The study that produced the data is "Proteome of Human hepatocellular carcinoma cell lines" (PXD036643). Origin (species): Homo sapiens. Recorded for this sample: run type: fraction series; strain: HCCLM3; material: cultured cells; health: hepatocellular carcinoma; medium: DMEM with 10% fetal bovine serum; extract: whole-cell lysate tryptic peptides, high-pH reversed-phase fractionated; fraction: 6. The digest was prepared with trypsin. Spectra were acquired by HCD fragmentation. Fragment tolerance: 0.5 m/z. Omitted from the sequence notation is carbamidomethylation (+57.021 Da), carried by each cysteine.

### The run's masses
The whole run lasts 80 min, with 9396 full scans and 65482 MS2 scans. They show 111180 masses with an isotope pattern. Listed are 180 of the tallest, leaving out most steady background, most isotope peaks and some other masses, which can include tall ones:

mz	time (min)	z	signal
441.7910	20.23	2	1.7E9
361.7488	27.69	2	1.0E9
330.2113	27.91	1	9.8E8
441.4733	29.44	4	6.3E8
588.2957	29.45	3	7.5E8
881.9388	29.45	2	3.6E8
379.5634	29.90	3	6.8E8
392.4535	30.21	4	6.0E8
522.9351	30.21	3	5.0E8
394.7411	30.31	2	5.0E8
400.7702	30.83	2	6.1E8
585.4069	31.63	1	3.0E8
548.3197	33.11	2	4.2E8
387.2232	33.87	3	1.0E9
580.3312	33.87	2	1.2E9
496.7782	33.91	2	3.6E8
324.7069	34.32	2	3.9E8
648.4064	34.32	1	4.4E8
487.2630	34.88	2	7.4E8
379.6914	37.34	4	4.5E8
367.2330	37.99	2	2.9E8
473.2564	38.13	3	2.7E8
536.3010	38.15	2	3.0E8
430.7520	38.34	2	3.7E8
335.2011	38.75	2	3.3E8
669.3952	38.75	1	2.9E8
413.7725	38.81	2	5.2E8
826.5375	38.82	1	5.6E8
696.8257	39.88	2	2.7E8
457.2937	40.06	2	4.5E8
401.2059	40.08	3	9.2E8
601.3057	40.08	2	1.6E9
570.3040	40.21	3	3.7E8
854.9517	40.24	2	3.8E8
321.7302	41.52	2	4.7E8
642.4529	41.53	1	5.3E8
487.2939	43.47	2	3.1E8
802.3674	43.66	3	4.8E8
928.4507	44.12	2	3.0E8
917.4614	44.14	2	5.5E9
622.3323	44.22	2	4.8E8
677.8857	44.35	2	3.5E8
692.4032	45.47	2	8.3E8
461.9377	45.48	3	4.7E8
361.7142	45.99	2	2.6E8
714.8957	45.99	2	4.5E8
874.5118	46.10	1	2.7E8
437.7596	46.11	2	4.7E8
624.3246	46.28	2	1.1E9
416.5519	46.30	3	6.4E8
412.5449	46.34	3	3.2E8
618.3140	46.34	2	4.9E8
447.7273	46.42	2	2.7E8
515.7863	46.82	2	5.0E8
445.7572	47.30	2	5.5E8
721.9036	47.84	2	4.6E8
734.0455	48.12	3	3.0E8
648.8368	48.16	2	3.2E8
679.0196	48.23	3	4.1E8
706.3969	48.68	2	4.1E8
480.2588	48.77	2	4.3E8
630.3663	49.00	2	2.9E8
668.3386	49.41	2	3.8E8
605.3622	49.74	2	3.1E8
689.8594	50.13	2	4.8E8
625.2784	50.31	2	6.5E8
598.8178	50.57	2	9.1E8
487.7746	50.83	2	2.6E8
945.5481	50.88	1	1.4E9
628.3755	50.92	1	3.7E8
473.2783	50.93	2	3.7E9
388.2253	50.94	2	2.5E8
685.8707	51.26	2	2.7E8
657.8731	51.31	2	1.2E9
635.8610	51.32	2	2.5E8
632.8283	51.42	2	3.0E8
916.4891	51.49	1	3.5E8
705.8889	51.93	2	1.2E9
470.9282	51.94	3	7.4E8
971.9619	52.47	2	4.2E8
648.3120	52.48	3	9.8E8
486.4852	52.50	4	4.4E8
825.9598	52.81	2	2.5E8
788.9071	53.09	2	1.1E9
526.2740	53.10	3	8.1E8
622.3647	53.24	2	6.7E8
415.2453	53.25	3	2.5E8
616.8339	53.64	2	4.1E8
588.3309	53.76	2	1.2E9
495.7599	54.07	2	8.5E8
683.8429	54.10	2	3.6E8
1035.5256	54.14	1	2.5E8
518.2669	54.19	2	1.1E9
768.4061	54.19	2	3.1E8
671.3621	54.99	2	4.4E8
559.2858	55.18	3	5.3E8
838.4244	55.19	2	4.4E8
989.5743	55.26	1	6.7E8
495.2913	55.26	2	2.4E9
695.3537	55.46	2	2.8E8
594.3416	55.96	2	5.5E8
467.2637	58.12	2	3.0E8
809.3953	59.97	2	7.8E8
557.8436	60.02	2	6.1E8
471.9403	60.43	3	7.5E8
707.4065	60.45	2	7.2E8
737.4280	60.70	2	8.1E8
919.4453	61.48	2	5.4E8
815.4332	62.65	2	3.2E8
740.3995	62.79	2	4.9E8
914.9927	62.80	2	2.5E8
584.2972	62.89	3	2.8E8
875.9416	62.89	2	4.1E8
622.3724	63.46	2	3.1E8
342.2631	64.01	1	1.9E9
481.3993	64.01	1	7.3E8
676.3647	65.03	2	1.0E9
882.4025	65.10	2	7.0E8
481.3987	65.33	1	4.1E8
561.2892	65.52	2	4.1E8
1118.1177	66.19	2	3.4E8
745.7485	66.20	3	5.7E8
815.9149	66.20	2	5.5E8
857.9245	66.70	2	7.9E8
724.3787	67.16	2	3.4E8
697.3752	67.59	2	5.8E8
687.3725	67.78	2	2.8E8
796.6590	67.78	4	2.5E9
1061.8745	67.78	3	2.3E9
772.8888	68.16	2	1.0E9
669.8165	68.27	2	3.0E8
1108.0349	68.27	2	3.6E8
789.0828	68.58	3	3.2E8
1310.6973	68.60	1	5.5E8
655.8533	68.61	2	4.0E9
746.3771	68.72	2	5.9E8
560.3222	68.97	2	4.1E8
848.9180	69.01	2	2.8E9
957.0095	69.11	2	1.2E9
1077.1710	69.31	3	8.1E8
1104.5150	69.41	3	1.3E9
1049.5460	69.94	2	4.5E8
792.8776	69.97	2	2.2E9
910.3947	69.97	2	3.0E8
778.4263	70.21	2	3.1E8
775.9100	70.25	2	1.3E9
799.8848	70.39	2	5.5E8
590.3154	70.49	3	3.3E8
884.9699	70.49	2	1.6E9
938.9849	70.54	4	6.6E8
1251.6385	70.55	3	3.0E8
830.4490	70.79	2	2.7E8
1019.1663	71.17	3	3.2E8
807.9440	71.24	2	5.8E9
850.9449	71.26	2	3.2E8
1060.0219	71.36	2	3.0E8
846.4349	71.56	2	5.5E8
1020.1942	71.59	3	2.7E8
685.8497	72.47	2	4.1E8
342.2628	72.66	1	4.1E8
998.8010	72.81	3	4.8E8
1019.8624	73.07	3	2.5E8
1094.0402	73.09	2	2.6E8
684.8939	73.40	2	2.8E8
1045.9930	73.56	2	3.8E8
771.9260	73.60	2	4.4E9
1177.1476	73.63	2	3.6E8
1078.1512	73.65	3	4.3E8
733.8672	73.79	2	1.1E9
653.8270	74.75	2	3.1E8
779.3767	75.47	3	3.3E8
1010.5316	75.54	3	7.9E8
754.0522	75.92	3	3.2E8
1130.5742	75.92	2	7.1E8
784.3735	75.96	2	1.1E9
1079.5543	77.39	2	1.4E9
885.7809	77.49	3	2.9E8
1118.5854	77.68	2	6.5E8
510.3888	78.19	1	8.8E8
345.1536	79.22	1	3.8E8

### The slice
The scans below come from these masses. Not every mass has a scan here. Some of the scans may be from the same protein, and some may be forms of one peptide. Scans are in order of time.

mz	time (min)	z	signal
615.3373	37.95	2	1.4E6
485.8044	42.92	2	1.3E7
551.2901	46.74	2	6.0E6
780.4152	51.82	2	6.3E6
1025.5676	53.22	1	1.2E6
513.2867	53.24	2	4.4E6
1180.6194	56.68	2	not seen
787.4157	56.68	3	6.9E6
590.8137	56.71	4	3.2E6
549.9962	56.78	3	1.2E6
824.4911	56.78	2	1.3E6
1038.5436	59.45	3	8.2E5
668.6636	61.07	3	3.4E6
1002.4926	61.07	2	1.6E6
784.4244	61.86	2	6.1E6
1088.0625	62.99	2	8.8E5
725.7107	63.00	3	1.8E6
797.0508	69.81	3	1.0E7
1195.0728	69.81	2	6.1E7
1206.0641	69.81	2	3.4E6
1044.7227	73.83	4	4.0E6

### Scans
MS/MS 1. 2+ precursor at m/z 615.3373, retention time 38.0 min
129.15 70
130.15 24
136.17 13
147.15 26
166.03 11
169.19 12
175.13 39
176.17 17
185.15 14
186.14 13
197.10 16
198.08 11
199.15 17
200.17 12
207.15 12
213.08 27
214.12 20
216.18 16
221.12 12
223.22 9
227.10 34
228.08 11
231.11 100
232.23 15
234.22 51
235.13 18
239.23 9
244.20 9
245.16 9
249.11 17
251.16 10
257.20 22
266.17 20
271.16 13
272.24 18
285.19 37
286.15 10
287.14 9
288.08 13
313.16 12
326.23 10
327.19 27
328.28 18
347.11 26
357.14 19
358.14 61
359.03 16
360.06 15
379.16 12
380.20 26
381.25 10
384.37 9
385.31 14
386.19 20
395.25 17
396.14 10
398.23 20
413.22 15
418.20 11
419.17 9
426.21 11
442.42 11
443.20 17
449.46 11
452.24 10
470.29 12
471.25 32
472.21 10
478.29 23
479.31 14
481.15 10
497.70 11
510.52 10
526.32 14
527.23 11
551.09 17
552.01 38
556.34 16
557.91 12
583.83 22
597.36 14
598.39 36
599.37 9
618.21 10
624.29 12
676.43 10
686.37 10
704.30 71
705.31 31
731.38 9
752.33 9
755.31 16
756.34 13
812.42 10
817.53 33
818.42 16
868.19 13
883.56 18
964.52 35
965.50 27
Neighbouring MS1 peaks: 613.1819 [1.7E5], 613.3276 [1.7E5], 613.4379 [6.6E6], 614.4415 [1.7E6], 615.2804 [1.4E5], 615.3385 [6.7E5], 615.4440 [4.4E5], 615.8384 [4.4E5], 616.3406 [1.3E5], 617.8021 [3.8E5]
Fragment annotation: 704.30 y6 | 129.15 y1-H2O | 234.22 y2 | 964.52 y8 | 817.53 y7 | 705.31 y6 isotope | 965.50 y8 isotope | 147.15 y1 | 347.11 y3 | 478.29 y4 | 266.17 b2 | 883.56 b7 | 249.11 b2-NH3 | 395.25 b3-H2O | 818.42 y7 isotope | 413.22 b3 | 526.32 b4 | 385.31 a3 | 752.33 b6
Suggested sequence: KHFLPEMLSK [99%]
Protein: Eukaryotic translation initiation factor 4 gamma 2 (EIF4G2, P78344)

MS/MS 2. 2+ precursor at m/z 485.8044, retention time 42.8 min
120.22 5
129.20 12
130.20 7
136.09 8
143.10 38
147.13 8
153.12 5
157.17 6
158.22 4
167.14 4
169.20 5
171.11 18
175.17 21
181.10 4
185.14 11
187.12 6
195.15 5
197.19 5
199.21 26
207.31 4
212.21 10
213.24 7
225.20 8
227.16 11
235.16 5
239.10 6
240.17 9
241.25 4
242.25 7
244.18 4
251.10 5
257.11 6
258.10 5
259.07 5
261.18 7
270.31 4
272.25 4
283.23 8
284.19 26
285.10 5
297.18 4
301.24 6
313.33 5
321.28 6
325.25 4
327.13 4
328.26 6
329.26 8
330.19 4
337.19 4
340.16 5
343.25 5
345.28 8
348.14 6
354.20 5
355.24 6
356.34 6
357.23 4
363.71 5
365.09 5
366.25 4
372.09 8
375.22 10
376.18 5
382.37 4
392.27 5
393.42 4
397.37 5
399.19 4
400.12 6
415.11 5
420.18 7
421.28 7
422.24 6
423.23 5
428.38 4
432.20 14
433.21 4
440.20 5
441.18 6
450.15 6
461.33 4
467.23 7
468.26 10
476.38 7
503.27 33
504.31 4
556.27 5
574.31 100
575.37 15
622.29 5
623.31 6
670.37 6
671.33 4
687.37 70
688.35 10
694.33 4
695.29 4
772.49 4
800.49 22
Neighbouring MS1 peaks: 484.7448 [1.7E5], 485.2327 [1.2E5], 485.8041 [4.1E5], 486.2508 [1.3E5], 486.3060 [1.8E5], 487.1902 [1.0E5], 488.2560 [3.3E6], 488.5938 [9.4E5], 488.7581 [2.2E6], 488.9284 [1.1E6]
Fragment annotation: no assignments
Suggested sequence: unknown

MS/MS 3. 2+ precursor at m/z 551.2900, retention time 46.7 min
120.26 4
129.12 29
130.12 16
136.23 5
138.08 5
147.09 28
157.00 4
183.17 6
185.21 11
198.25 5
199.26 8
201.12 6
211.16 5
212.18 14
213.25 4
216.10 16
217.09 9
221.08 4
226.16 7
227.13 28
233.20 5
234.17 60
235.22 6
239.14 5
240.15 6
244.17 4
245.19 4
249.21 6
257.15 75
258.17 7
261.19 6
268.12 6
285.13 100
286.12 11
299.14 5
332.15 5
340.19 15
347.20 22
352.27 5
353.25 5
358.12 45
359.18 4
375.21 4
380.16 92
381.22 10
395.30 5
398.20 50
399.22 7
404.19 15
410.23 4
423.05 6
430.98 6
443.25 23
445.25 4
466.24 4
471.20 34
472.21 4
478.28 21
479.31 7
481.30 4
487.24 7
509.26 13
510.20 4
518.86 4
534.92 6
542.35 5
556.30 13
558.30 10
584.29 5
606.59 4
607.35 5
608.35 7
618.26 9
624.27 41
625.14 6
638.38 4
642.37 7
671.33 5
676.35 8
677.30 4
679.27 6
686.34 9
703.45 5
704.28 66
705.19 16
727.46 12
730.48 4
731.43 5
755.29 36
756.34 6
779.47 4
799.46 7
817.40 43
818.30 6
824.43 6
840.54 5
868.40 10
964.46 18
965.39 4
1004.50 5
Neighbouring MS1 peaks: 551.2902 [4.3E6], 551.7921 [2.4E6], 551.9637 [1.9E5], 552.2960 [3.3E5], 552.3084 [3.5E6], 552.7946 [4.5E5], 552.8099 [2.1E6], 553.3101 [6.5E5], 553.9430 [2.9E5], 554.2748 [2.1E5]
Relative to scan 1, the neutral mass is about 128.09 Da lighter. Shared peaks include that scan's y1, y2, y3, y4, y6, y7 and y8. Shifted by that mass: scan 1's b3 to 285.13 (b2 here), b4 to 398.20 (b3 here), b6 to 624.27 (b5 here), b7 to 755.29 (b6 here).
Fragment annotation: 285.13 b2 | 380.16 b3-H2O | 257.15 a2 | 704.28 y6 | 234.17 y2 | 398.20 b3 | 817.40 y7 | 624.27 b5 | 755.29 b6 | 129.12 y1-H2O | 147.09 y1 | 347.20 y3 | 478.28 y4 | 964.46 y8 | 705.19 y6 isotope | 216.10 y2-H2O | 868.40 b7 | 381.22 b3-H2O isotope | 686.34 y6-H2O | 799.46 y7-H2O | 479.31 y4 isotope | 399.22 b3 isotope | 625.14 b5 isotope | 818.30 y7 isotope | 756.34 b6 isotope | 965.39 y8 isotope
Suggested sequence: HFLPEMLSK [99%]
Protein: Eukaryotic translation initiation factor 4 gamma 2 (EIF4G2, P78344)

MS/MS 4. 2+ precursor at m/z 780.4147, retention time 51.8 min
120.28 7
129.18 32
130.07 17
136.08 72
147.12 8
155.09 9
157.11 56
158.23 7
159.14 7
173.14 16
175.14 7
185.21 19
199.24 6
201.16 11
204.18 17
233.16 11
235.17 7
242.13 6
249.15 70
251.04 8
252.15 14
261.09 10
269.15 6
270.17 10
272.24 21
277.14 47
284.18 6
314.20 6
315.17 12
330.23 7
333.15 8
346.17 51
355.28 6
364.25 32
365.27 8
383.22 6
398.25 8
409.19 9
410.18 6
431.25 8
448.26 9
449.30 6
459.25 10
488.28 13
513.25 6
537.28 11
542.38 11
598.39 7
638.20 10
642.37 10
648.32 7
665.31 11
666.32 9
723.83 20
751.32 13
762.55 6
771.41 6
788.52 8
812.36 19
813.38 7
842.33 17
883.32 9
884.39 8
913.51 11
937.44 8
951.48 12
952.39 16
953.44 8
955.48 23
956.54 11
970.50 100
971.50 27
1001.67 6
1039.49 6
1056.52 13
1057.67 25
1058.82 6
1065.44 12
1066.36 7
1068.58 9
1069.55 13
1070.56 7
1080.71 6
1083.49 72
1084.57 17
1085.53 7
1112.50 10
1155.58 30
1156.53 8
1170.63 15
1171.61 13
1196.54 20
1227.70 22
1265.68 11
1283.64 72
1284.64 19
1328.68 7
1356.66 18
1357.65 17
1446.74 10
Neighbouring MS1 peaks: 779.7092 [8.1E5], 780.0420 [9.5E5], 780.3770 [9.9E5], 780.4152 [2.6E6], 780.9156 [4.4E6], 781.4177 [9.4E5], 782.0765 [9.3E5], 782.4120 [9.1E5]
Fragment annotation: 970.50 y9 | 1083.49 y10 | 1283.64 y12 | 136.08 imm. Y | 249.15 a2 | 346.17 b3-H2O | 277.14 b2 | 129.18 y1-H2O | 364.25 b3 | 971.50 y9 isotope | 1227.70 b11 | 723.83 y13++ | 1196.54 y11 | 1284.64 y12 isotope | 812.36 y7 | 1356.66 b12 | 1084.57 y10 isotope | 204.18 y2 | 1357.65 b12 isotope | 952.39 y9-H2O | 315.17 y3-H2O | 1265.68 y12-H2O | 542.38 y10++ | 913.51 y8 | 642.37 y12++ | 1446.74 y13 | 459.25 b4-H2O | 333.15 y3 | 147.12 y1 | 365.27 b3 isotope | 598.39 y5 | 1328.68 a12 | 813.38 y7 isotope | 771.41 precursor-H2O++
Suggested sequence: LYSILGTTLKDEGK + a sodium ion in place of a proton (+21.982 Da) (site open) [90%]
Protein: WD repeat-containing protein 1 (WDR1, O75083)

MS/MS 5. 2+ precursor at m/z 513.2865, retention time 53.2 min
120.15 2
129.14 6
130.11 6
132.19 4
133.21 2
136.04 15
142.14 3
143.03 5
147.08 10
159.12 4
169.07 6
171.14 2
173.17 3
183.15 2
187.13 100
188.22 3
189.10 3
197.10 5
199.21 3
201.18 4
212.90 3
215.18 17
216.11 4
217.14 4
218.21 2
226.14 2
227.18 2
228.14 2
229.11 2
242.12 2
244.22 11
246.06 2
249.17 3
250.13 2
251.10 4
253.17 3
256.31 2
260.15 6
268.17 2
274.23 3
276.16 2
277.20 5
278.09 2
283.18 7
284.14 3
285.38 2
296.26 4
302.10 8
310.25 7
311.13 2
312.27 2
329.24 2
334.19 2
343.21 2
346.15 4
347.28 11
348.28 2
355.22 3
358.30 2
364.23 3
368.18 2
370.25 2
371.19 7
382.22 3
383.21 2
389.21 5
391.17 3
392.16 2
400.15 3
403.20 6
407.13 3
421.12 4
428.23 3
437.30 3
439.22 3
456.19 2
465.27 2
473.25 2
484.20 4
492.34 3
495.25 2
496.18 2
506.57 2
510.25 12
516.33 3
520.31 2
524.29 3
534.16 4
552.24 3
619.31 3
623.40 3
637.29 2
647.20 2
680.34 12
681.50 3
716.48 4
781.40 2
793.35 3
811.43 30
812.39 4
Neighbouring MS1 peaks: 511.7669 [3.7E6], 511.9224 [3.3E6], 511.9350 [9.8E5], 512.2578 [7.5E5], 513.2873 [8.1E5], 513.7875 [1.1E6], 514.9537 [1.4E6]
Fragment annotation: 187.13 a2 | 811.43 y7 | 215.18 b2 | 136.04 imm. Y | 510.25 y4 | 680.34 y6 | 347.28 y3 | 147.08 y1 | 260.15 y2 | 403.20 b4 | 197.10 b2-H2O | 346.15 b3 | 812.39 y7 isotope | 623.40 y5 | 516.33 b5 | 681.50 y6 isotope | 242.12 y2-H2O
Suggested sequence: TIMGIYSIK [99%]
Protein: DNA replication licensing factor MCM5 (MCM5, P33992)

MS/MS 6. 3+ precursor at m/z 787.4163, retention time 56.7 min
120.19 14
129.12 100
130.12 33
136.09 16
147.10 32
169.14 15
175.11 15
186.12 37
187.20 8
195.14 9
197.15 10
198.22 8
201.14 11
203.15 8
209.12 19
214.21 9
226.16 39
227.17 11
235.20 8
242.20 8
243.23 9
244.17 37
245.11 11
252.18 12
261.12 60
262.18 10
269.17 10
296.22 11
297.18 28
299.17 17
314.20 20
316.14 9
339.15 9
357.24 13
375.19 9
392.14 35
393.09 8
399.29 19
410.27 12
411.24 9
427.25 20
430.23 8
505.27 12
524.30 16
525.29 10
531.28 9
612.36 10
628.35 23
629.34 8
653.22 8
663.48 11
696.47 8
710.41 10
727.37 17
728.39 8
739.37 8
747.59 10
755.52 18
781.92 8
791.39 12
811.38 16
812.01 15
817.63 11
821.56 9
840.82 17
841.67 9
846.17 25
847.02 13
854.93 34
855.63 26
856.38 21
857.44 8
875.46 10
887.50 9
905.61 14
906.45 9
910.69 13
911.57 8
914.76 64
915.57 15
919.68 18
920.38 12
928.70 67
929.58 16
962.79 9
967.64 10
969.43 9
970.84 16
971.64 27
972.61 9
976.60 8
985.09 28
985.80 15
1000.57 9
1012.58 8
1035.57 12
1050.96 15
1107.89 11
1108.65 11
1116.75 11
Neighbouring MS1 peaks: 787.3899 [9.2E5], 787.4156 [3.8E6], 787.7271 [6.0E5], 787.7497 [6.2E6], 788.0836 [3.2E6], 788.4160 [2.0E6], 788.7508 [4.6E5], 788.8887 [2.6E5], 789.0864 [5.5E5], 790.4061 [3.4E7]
Fragment annotation: 129.12 y1-H2O | 928.70 b17++ | 261.12 y2 | 244.17 y2-NH3 | 186.12 b2 | 392.14 y3 | 854.93 b16++ | 147.10 y1 | 985.09 b18++ | 297.18 b3-NH3 | 314.20 b3 | 427.25 b4 | 399.29 a4 | 727.37 b7 | 524.30 b5-NH3 | 811.38 b15++ | 120.19 imm. F | 910.69 y16++ | 410.27 b4-NH3 | 505.27 y4 | 1035.57 y9 | 663.48 b12++ | 1116.75 y20++ | 817.63 y14++ | 612.36 b6 | 747.59 b14++ | 967.64 y17++ | 375.19 y3-NH3 | 214.21 b4++ | 969.43 b9 | 393.09 y3 isotope | 739.37 y6 | 728.39 b7 isotope | 696.47 y12++
Suggested sequence: KGQLNADEISLRPAQSFLMNK [99%]
Protein: Eukaryotic translation initiation factor 4 gamma 2 (EIF4G2, P78344)

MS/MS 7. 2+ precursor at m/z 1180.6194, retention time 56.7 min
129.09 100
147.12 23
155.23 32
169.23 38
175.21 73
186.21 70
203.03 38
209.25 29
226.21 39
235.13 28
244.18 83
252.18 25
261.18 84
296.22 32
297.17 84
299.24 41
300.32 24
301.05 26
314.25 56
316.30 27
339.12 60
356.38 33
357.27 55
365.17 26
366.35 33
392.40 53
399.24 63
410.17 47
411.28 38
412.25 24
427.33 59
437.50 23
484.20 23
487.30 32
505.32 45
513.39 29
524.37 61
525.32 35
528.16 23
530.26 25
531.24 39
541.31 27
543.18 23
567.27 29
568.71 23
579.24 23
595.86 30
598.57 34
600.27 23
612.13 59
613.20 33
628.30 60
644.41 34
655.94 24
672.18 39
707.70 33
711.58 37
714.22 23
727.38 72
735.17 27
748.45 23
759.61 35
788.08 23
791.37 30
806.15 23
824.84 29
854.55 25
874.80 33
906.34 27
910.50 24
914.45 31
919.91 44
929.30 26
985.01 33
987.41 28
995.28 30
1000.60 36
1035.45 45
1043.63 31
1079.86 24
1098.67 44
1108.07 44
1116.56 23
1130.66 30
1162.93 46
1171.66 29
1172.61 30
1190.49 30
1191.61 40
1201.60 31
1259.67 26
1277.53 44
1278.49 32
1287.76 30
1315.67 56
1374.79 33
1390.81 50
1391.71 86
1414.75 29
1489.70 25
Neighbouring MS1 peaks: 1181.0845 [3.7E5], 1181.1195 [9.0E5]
The same neutral mass as scan 6, in a different charge state and at about the same time. Recurring here: scan 6's b4, b7, y1, y2, y4, y9, y16++ and y20++.
Fragment annotation: 129.09 y1-H2O | 1391.71 y12 | 261.18 y2 | 297.17 b3-NH3 | 727.38 b7 | 186.21 b2 | 427.33 b4 | 314.25 b3 | 505.32 y4 | 1035.45 y9 | 1191.61 y10 | 487.30 y4-H2O | 296.22 b3-H2O | 513.39 a5 | 1171.66 precursor-H2O++ | 541.31 b5 | 910.50 y16++ | 1116.56 y20++ | 147.12 y1
Suggested sequence: KGQLNADEISLRPAQSFLMNK [99%]
Protein: Eukaryotic translation initiation factor 4 gamma 2 (EIF4G2, P78344)

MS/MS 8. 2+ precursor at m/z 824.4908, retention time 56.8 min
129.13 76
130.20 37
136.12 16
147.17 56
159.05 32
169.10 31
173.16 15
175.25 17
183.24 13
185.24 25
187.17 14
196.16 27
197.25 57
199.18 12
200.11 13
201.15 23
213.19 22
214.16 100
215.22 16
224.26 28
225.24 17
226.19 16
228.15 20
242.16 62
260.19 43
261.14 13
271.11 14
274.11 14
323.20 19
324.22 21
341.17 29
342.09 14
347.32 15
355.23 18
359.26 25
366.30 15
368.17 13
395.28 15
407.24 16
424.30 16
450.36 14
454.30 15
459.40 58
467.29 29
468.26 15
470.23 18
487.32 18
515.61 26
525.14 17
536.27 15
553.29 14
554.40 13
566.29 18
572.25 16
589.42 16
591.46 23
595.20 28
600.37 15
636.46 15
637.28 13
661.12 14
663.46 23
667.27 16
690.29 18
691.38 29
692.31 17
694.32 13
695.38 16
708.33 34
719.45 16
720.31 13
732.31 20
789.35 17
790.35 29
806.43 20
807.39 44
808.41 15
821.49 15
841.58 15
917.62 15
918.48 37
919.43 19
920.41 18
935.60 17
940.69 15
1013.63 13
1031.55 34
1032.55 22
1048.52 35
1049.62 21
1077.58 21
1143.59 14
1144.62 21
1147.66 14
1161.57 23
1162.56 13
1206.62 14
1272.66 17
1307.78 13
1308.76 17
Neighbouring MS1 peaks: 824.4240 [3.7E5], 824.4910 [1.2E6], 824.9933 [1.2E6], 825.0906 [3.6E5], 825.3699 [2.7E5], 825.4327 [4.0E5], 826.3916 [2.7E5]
Fragment annotation: 214.16 a2 | 129.13 y1-H2O | 242.16 b2 | 147.17 y1 | 807.39 b7 | 260.19 y2 | 918.48 b8-NH3 | 1048.52 b9 | 1031.55 b9-NH3 | 708.33 b6 | 691.38 b6-NH3 | 341.17 b3 | 790.35 b7-NH3 | 359.26 y3 | 1161.57 b10 | 1032.55 b9-NH3 isotope | 1049.62 b9 isotope | 1077.58 y9 | 324.22 b3-NH3 | 1144.62 b10-NH3 | 919.43 b8-NH3 isotope | 323.20 b3-H2O | 487.32 y4 | 690.29 b6-H2O | 789.35 b7-H2O | 692.31 b6-NH3 isotope | 1272.66 b11-NH3 | 424.30 b4-H2O | 808.41 b7 isotope | 841.58 y7 | 940.69 y8 | 600.37 y5 | 1206.62 y10 | 1143.59 b10-H2O | 553.29 b5-H2O | 1307.78 y11 | 1162.56 b10 isotope
Suggested sequence: QIVTEHVQLLQVIK [99%]
Protein: Peroxisome proliferator-activated receptor gamma (PPARG, P37231)

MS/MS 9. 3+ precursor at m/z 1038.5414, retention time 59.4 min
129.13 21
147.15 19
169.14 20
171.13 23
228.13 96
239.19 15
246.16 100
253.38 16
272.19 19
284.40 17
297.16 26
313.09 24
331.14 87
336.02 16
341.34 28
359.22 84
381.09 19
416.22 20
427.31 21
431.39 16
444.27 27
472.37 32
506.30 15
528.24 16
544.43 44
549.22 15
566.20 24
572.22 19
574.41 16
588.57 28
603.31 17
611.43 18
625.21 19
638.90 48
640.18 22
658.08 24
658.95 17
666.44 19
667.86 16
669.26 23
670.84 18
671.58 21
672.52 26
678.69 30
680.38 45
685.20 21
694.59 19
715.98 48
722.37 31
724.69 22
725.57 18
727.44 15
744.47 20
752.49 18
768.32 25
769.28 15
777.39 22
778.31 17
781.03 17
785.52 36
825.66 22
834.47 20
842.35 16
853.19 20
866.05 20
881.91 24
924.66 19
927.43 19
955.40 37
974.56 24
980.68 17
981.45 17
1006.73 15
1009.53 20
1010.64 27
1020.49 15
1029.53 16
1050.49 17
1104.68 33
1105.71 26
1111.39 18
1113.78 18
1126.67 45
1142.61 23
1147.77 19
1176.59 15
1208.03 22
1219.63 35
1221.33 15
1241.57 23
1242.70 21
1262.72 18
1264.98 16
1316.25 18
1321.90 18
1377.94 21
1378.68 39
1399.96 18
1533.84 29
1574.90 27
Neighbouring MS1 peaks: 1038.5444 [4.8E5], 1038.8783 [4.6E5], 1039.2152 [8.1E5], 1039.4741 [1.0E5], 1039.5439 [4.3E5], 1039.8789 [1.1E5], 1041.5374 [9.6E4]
Fragment annotation: 246.16 y2 or b3 | 228.13 y2-H2O or b3-H2O | 359.22 y3 or b4 | 638.90 b13++ | 715.98 b15-H2O++ | 544.43 y5 | 1378.68 y26++ or b27++ | 785.52 y7 | 1219.63 y11 | 1104.68 y10 | 472.37 b5 | 722.37 b7 | 588.57 b12++ | 341.34 y3-H2O or b4-H2O | 1105.71 y10 isotope | 672.52 y6 | 129.13 y1-H2O | 416.22 y4 | 147.15 y1 | 1321.90 y25++ | 1020.49 b11-H2O
Suggested sequence: STGLILDSGATHTTAIPVHDGYVLQQGIVK + a sodium ion in place of a proton (+21.982 Da) (site open) [90%]
Protein: Actin-like protein 6A (ACTL6A, O96019)

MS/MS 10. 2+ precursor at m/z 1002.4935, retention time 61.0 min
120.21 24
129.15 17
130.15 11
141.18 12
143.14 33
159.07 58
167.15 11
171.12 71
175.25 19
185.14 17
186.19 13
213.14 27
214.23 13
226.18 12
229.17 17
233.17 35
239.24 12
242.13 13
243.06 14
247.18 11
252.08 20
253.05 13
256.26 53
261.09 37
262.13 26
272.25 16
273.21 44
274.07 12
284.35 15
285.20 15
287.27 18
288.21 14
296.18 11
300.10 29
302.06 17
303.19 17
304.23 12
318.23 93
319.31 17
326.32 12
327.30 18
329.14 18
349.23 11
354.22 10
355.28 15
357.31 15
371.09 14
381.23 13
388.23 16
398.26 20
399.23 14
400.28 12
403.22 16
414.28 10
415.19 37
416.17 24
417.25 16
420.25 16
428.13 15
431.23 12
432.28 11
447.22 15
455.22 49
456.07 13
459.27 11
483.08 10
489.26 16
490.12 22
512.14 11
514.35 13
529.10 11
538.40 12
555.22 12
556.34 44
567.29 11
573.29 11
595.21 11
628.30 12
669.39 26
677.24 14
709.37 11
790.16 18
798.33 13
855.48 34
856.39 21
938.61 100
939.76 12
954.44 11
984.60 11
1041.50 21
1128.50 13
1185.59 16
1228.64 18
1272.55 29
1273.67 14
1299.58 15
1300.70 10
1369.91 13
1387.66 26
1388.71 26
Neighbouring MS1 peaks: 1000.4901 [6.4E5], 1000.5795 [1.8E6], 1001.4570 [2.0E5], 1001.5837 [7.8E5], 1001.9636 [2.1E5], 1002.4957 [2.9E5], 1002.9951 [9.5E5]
Fragment annotation: 318.23 b3 | 171.12 b2 | 159.07 imm. W | 455.22 y4 | 556.34 y5 | 261.09 y2 | 855.48 y8 | 143.14 a2 | 1272.55 y13 | 300.10 b3-H2O | 669.39 y6 | 1388.71 y14 isotope | 1387.66 y14 | 120.21 imm. F | 856.39 y8 isotope | 1041.50 y10 | 398.26 y3 | 129.15 y1-H2O | 403.22 a4 | 1185.59 y12 | 1273.67 y13 isotope | 798.33 y7 | 381.23 y3-NH3 | 456.07 y4 isotope | 1128.50 y11 | 431.23 b4 | 954.44 y9
Suggested sequence: AVFLWDSGSSVGEITGHNK [99%]
Protein: WD repeat-containing protein 1 (WDR1, O75083)

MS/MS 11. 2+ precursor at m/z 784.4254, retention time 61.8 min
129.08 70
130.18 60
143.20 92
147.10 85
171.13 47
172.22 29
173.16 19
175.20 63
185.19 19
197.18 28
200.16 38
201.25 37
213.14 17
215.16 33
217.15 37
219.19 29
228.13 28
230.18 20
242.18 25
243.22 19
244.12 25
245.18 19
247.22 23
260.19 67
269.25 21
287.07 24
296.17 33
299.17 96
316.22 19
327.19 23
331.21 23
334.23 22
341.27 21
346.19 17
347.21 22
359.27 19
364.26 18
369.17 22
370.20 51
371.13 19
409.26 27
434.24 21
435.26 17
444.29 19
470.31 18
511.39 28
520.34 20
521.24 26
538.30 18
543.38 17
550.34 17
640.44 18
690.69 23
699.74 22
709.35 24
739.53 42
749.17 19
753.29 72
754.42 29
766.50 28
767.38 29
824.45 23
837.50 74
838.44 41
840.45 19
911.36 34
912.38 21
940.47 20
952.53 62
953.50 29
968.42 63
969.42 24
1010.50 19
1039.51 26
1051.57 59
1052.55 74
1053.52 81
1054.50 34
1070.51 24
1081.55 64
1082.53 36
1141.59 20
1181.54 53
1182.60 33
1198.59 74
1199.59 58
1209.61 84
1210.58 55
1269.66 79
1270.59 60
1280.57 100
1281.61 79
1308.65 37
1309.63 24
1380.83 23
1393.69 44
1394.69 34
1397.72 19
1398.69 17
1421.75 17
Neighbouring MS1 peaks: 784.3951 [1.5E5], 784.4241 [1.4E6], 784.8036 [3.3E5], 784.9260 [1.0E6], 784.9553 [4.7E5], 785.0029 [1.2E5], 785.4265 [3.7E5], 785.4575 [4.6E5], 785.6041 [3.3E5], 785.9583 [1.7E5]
Fragment annotation: 299.17 b3 | 143.20 a2 | 147.10 y1 | 1209.61 b12 | 1269.66 y12 | 1198.59 y11 | 753.29 b7 | 129.08 y1-H2O | 260.19 y2 | 1081.55 b11 | 968.42 b10 | 952.53 y9 | 1270.59 y12 isotope | 1051.57 y10 | 1199.59 y11 isotope | 1210.58 b12 isotope | 370.20 b4 | 171.13 b2 | 1308.65 b13 | 1082.53 b11 isotope | 754.42 b7 isotope | 953.50 y9 isotope | 242.18 y2-H2O | 1309.63 b13 isotope | 969.42 b10 isotope | 341.27 y3-H2O | 940.47 a10 | 359.27 y3 | 749.17 y14++ | 1397.72 y13 | 470.31 y4-NH3 | 1421.75 b14 | 1398.69 y13 isotope
Suggested sequence: AVQAFVDGSAIQVLK with a sodium ion in place of a proton (+21.982 Da) (unlocalised) [90%]
Protein: SPATS2-like protein (SPATS2L, Q9NUQ6)

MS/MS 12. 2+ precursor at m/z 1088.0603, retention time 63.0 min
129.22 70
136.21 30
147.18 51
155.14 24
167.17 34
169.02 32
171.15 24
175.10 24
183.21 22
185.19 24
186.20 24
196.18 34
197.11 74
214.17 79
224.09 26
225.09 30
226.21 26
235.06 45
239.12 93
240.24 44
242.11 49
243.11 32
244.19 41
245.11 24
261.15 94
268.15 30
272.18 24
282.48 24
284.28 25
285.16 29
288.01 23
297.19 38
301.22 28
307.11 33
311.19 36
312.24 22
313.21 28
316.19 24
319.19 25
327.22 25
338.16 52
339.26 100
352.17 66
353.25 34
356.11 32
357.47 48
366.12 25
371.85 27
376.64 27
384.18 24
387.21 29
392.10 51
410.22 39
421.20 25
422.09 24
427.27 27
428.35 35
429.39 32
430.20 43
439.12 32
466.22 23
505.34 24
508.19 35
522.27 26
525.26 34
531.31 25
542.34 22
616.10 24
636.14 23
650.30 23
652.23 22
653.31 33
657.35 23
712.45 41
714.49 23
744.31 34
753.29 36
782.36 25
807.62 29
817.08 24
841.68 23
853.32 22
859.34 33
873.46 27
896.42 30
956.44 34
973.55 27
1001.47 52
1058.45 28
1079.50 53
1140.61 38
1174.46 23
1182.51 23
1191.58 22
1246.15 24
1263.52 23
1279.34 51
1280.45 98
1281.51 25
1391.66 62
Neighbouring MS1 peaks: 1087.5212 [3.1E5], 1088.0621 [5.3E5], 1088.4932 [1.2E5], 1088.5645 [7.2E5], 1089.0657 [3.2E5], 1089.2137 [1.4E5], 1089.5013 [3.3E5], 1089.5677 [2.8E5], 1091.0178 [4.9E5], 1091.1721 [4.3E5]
Compared with scan 7, the neutral mass is about 185.12 Da lighter. Shared peaks include that scan's y1, y2, y4, y10 and y12. Moved by the same mass: that scan's b4 to 242.11 (b2 here), b5 to 356.11 (b3 here), b7 to 542.34 (b5 here).
Fragment annotation: 261.15 y2 | 214.17 a2 | 1391.66 y12 | 338.16 b3-H2O | 147.18 y1 | 392.10 y3 | 242.11 b2 | 410.22 b4-NH3 | 1140.61 b10 | 653.31 b6-H2O or y11++ | 356.11 b3 | 225.09 b2-NH3 | 427.27 b4 | 224.09 b2-H2O | 505.34 y4 | 542.34 b5 | 652.23 y5 | 853.32 b8-H2O | 1191.58 y10
Suggested sequence: QLNADEISLRPAQSFLMNK [99%]
Protein: Eukaryotic translation initiation factor 4 gamma 2 (EIF4G2, P78344)

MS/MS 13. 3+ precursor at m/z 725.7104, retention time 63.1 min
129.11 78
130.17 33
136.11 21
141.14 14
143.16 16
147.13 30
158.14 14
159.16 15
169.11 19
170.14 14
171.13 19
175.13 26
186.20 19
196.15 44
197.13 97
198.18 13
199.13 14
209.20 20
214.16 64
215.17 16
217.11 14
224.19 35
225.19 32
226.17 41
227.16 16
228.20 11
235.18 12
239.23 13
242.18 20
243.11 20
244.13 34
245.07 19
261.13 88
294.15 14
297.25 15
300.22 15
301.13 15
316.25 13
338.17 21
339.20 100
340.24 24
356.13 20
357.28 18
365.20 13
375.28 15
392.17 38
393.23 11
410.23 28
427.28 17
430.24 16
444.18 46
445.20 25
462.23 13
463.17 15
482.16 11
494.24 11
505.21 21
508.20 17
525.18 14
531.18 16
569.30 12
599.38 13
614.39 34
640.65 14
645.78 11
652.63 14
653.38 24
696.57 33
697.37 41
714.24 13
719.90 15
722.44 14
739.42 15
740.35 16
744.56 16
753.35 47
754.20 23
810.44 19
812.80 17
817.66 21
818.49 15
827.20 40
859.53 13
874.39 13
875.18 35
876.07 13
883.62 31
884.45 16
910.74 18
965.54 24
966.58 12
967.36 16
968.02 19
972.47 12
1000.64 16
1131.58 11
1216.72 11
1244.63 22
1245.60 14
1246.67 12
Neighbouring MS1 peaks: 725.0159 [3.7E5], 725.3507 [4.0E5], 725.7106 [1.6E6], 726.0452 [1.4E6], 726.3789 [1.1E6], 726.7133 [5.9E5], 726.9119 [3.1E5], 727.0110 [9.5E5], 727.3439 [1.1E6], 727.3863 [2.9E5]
The same neutral mass as scan 12, in a different charge state and at about the same time. Shared peaks include scan 12's b2, b3, b4, y1, y2, y3 and y4.
Fragment annotation: 261.13 y2 | 129.11 y1-H2O | 214.16 a2 | 753.35 y13++ or b14-H2O++ | 392.17 y3 | 224.19 b2-H2O | 875.18 y15++ | 696.57 y12++ | 883.62 b16-H2O++ | 147.13 y1 | 410.23 b4-NH3 | 505.21 y4 | 338.17 b3-H2O | 817.66 y14++ | 243.11 y2-H2O | 242.18 b2 | 356.13 b3 | 910.74 y16++ | 427.28 b4 | 719.90 precursor-H2O+++ | 739.42 y6 | 525.18 b5-NH3 | 393.23 y3 isotope
Suggested sequence: QLNADEISLRPAQSFLMNK [99%]
Protein: Eukaryotic translation initiation factor 4 gamma 2 (EIF4G2, P78344)

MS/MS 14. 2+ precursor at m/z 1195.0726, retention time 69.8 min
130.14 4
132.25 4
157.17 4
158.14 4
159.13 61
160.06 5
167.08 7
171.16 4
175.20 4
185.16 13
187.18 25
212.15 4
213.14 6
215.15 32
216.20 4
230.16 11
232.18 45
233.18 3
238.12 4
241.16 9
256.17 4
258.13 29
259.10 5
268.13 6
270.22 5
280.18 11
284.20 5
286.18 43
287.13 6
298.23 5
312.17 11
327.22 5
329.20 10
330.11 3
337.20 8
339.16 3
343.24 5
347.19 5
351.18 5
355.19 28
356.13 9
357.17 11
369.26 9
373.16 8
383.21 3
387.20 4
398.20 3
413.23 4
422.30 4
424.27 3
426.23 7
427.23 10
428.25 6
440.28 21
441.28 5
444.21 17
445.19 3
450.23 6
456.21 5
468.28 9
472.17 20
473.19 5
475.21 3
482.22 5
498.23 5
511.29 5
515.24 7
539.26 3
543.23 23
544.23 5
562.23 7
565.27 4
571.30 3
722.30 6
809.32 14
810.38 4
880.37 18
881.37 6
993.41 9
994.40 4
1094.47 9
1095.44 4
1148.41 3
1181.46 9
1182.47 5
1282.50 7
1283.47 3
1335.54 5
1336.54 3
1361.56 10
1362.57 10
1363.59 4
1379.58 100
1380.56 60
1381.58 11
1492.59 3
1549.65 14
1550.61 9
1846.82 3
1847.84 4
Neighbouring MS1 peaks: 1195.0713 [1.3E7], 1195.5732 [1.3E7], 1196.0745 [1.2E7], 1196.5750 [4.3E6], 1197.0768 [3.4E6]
Fragment annotation: 1379.58 y13 | 159.13 imm. W | 1380.56 y13 isotope | 232.18 y2 | 286.18 b3 | 215.15 b2 | 258.13 a3 | 187.18 a2 | 543.23 b5 | 472.17 b4 | 880.37 y8 | 444.21 a4 | 1549.65 y15 | 809.32 y7 | 1361.56 y13-H2O | 329.20 y3-H2O | 993.41 y9 | 1550.61 y15 isotope | 1181.46 y11 | 1094.47 y10 | 562.23 y5 | 1282.50 y12 | 515.24 a5 | 881.37 y8 isotope | 722.30 y6 | 268.13 b3-H2O | 473.19 b4 isotope | 347.19 y3 | 1182.47 y11 isotope | 157.17 y1-H2O | 175.20 y1 | 810.38 y7 isotope | 1095.44 y10 isotope | 1847.84 y18 isotope | 994.40 y9 isotope | 1283.47 y12 isotope | 475.21 y4 | 1846.82 y18
Suggested sequence: DVAWAPSIGLPTSTIASCSQDGR [99%]
Protein: Protein SEC13 homolog (SEC13, P55735)

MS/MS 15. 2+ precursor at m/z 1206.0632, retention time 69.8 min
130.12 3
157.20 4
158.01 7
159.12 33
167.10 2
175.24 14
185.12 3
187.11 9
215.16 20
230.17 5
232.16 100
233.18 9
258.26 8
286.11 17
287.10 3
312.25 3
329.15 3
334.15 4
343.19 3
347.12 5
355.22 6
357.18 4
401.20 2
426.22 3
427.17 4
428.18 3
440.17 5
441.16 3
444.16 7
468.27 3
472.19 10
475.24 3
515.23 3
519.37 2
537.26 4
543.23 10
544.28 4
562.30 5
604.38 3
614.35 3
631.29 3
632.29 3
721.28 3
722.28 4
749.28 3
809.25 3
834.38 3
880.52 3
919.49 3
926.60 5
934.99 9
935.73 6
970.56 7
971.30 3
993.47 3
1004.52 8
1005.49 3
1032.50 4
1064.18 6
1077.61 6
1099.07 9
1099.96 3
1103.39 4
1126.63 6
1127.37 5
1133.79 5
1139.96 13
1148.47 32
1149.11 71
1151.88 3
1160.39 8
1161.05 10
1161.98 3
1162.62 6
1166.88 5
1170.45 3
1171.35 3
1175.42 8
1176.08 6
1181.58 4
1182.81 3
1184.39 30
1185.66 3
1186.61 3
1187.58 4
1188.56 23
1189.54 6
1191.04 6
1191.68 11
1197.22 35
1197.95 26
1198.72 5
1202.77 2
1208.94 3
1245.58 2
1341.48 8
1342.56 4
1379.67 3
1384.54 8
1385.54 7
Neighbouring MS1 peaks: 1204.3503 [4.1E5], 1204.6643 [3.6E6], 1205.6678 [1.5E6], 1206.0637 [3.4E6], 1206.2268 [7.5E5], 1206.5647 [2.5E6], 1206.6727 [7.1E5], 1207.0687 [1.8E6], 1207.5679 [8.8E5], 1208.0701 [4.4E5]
Fragment annotation: no assignments
Suggested sequence: no confident match

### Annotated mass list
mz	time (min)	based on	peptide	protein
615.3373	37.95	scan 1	KHFLPEMLSK	EIF4G2
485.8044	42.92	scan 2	unknown	-
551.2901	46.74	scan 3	HFLPEMLSK	EIF4G2
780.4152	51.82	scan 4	LYSILGTTLKDEGK with a sodium ion in place of a proton (+21.982 Da) (unlocalised)	WDR1
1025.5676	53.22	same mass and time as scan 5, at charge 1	TIMGIYSIK	MCM5
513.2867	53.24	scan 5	TIMGIYSIK	MCM5
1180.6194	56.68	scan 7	KGQLNADEISLRPAQSFLMNK	EIF4G2
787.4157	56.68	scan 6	KGQLNADEISLRPAQSFLMNK	EIF4G2
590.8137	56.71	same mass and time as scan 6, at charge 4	KGQLNADEISLRPAQSFLMNK	EIF4G2
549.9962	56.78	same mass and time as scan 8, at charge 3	QIVTEHVQLLQVIK	PPARG
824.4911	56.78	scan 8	QIVTEHVQLLQVIK	PPARG
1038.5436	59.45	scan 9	STGLILDSGATHTTAIPVHDGYVLQQGIVK + a sodium ion in place of a proton (+21.982 Da) (site open)	ACTL6A
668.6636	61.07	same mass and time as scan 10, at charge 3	AVFLWDSGSSVGEITGHNK	WDR1
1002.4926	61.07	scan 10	AVFLWDSGSSVGEITGHNK	WDR1
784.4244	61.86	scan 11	AVQAFVDGSAIQVLK plus a sodium ion in place of a proton (+21.982 Da), site not determined	SPATS2L
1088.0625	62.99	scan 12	QLNADEISLRPAQSFLMNK	EIF4G2
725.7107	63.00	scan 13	QLNADEISLRPAQSFLMNK	EIF4G2
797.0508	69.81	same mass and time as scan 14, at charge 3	DVAWAPSIGLPTSTIASCSQDGR	SEC13
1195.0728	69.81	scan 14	DVAWAPSIGLPTSTIASCSQDGR	SEC13
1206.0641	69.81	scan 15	unknown	-
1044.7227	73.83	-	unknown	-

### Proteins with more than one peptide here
- Scans 1, 3, 6, 7, 12 and 13: 4 peptides of Eukaryotic translation initiation factor 4 gamma 2 (EIF4G2, P78344). These scans cover residues 464-484 and 575-584 of its 907 residues.
- Scans 4 and 10: 2 peptides of WD repeat-containing protein 1 (WDR1, O75083). These scans cover residues 129-147 and 471-484 of its 606 residues.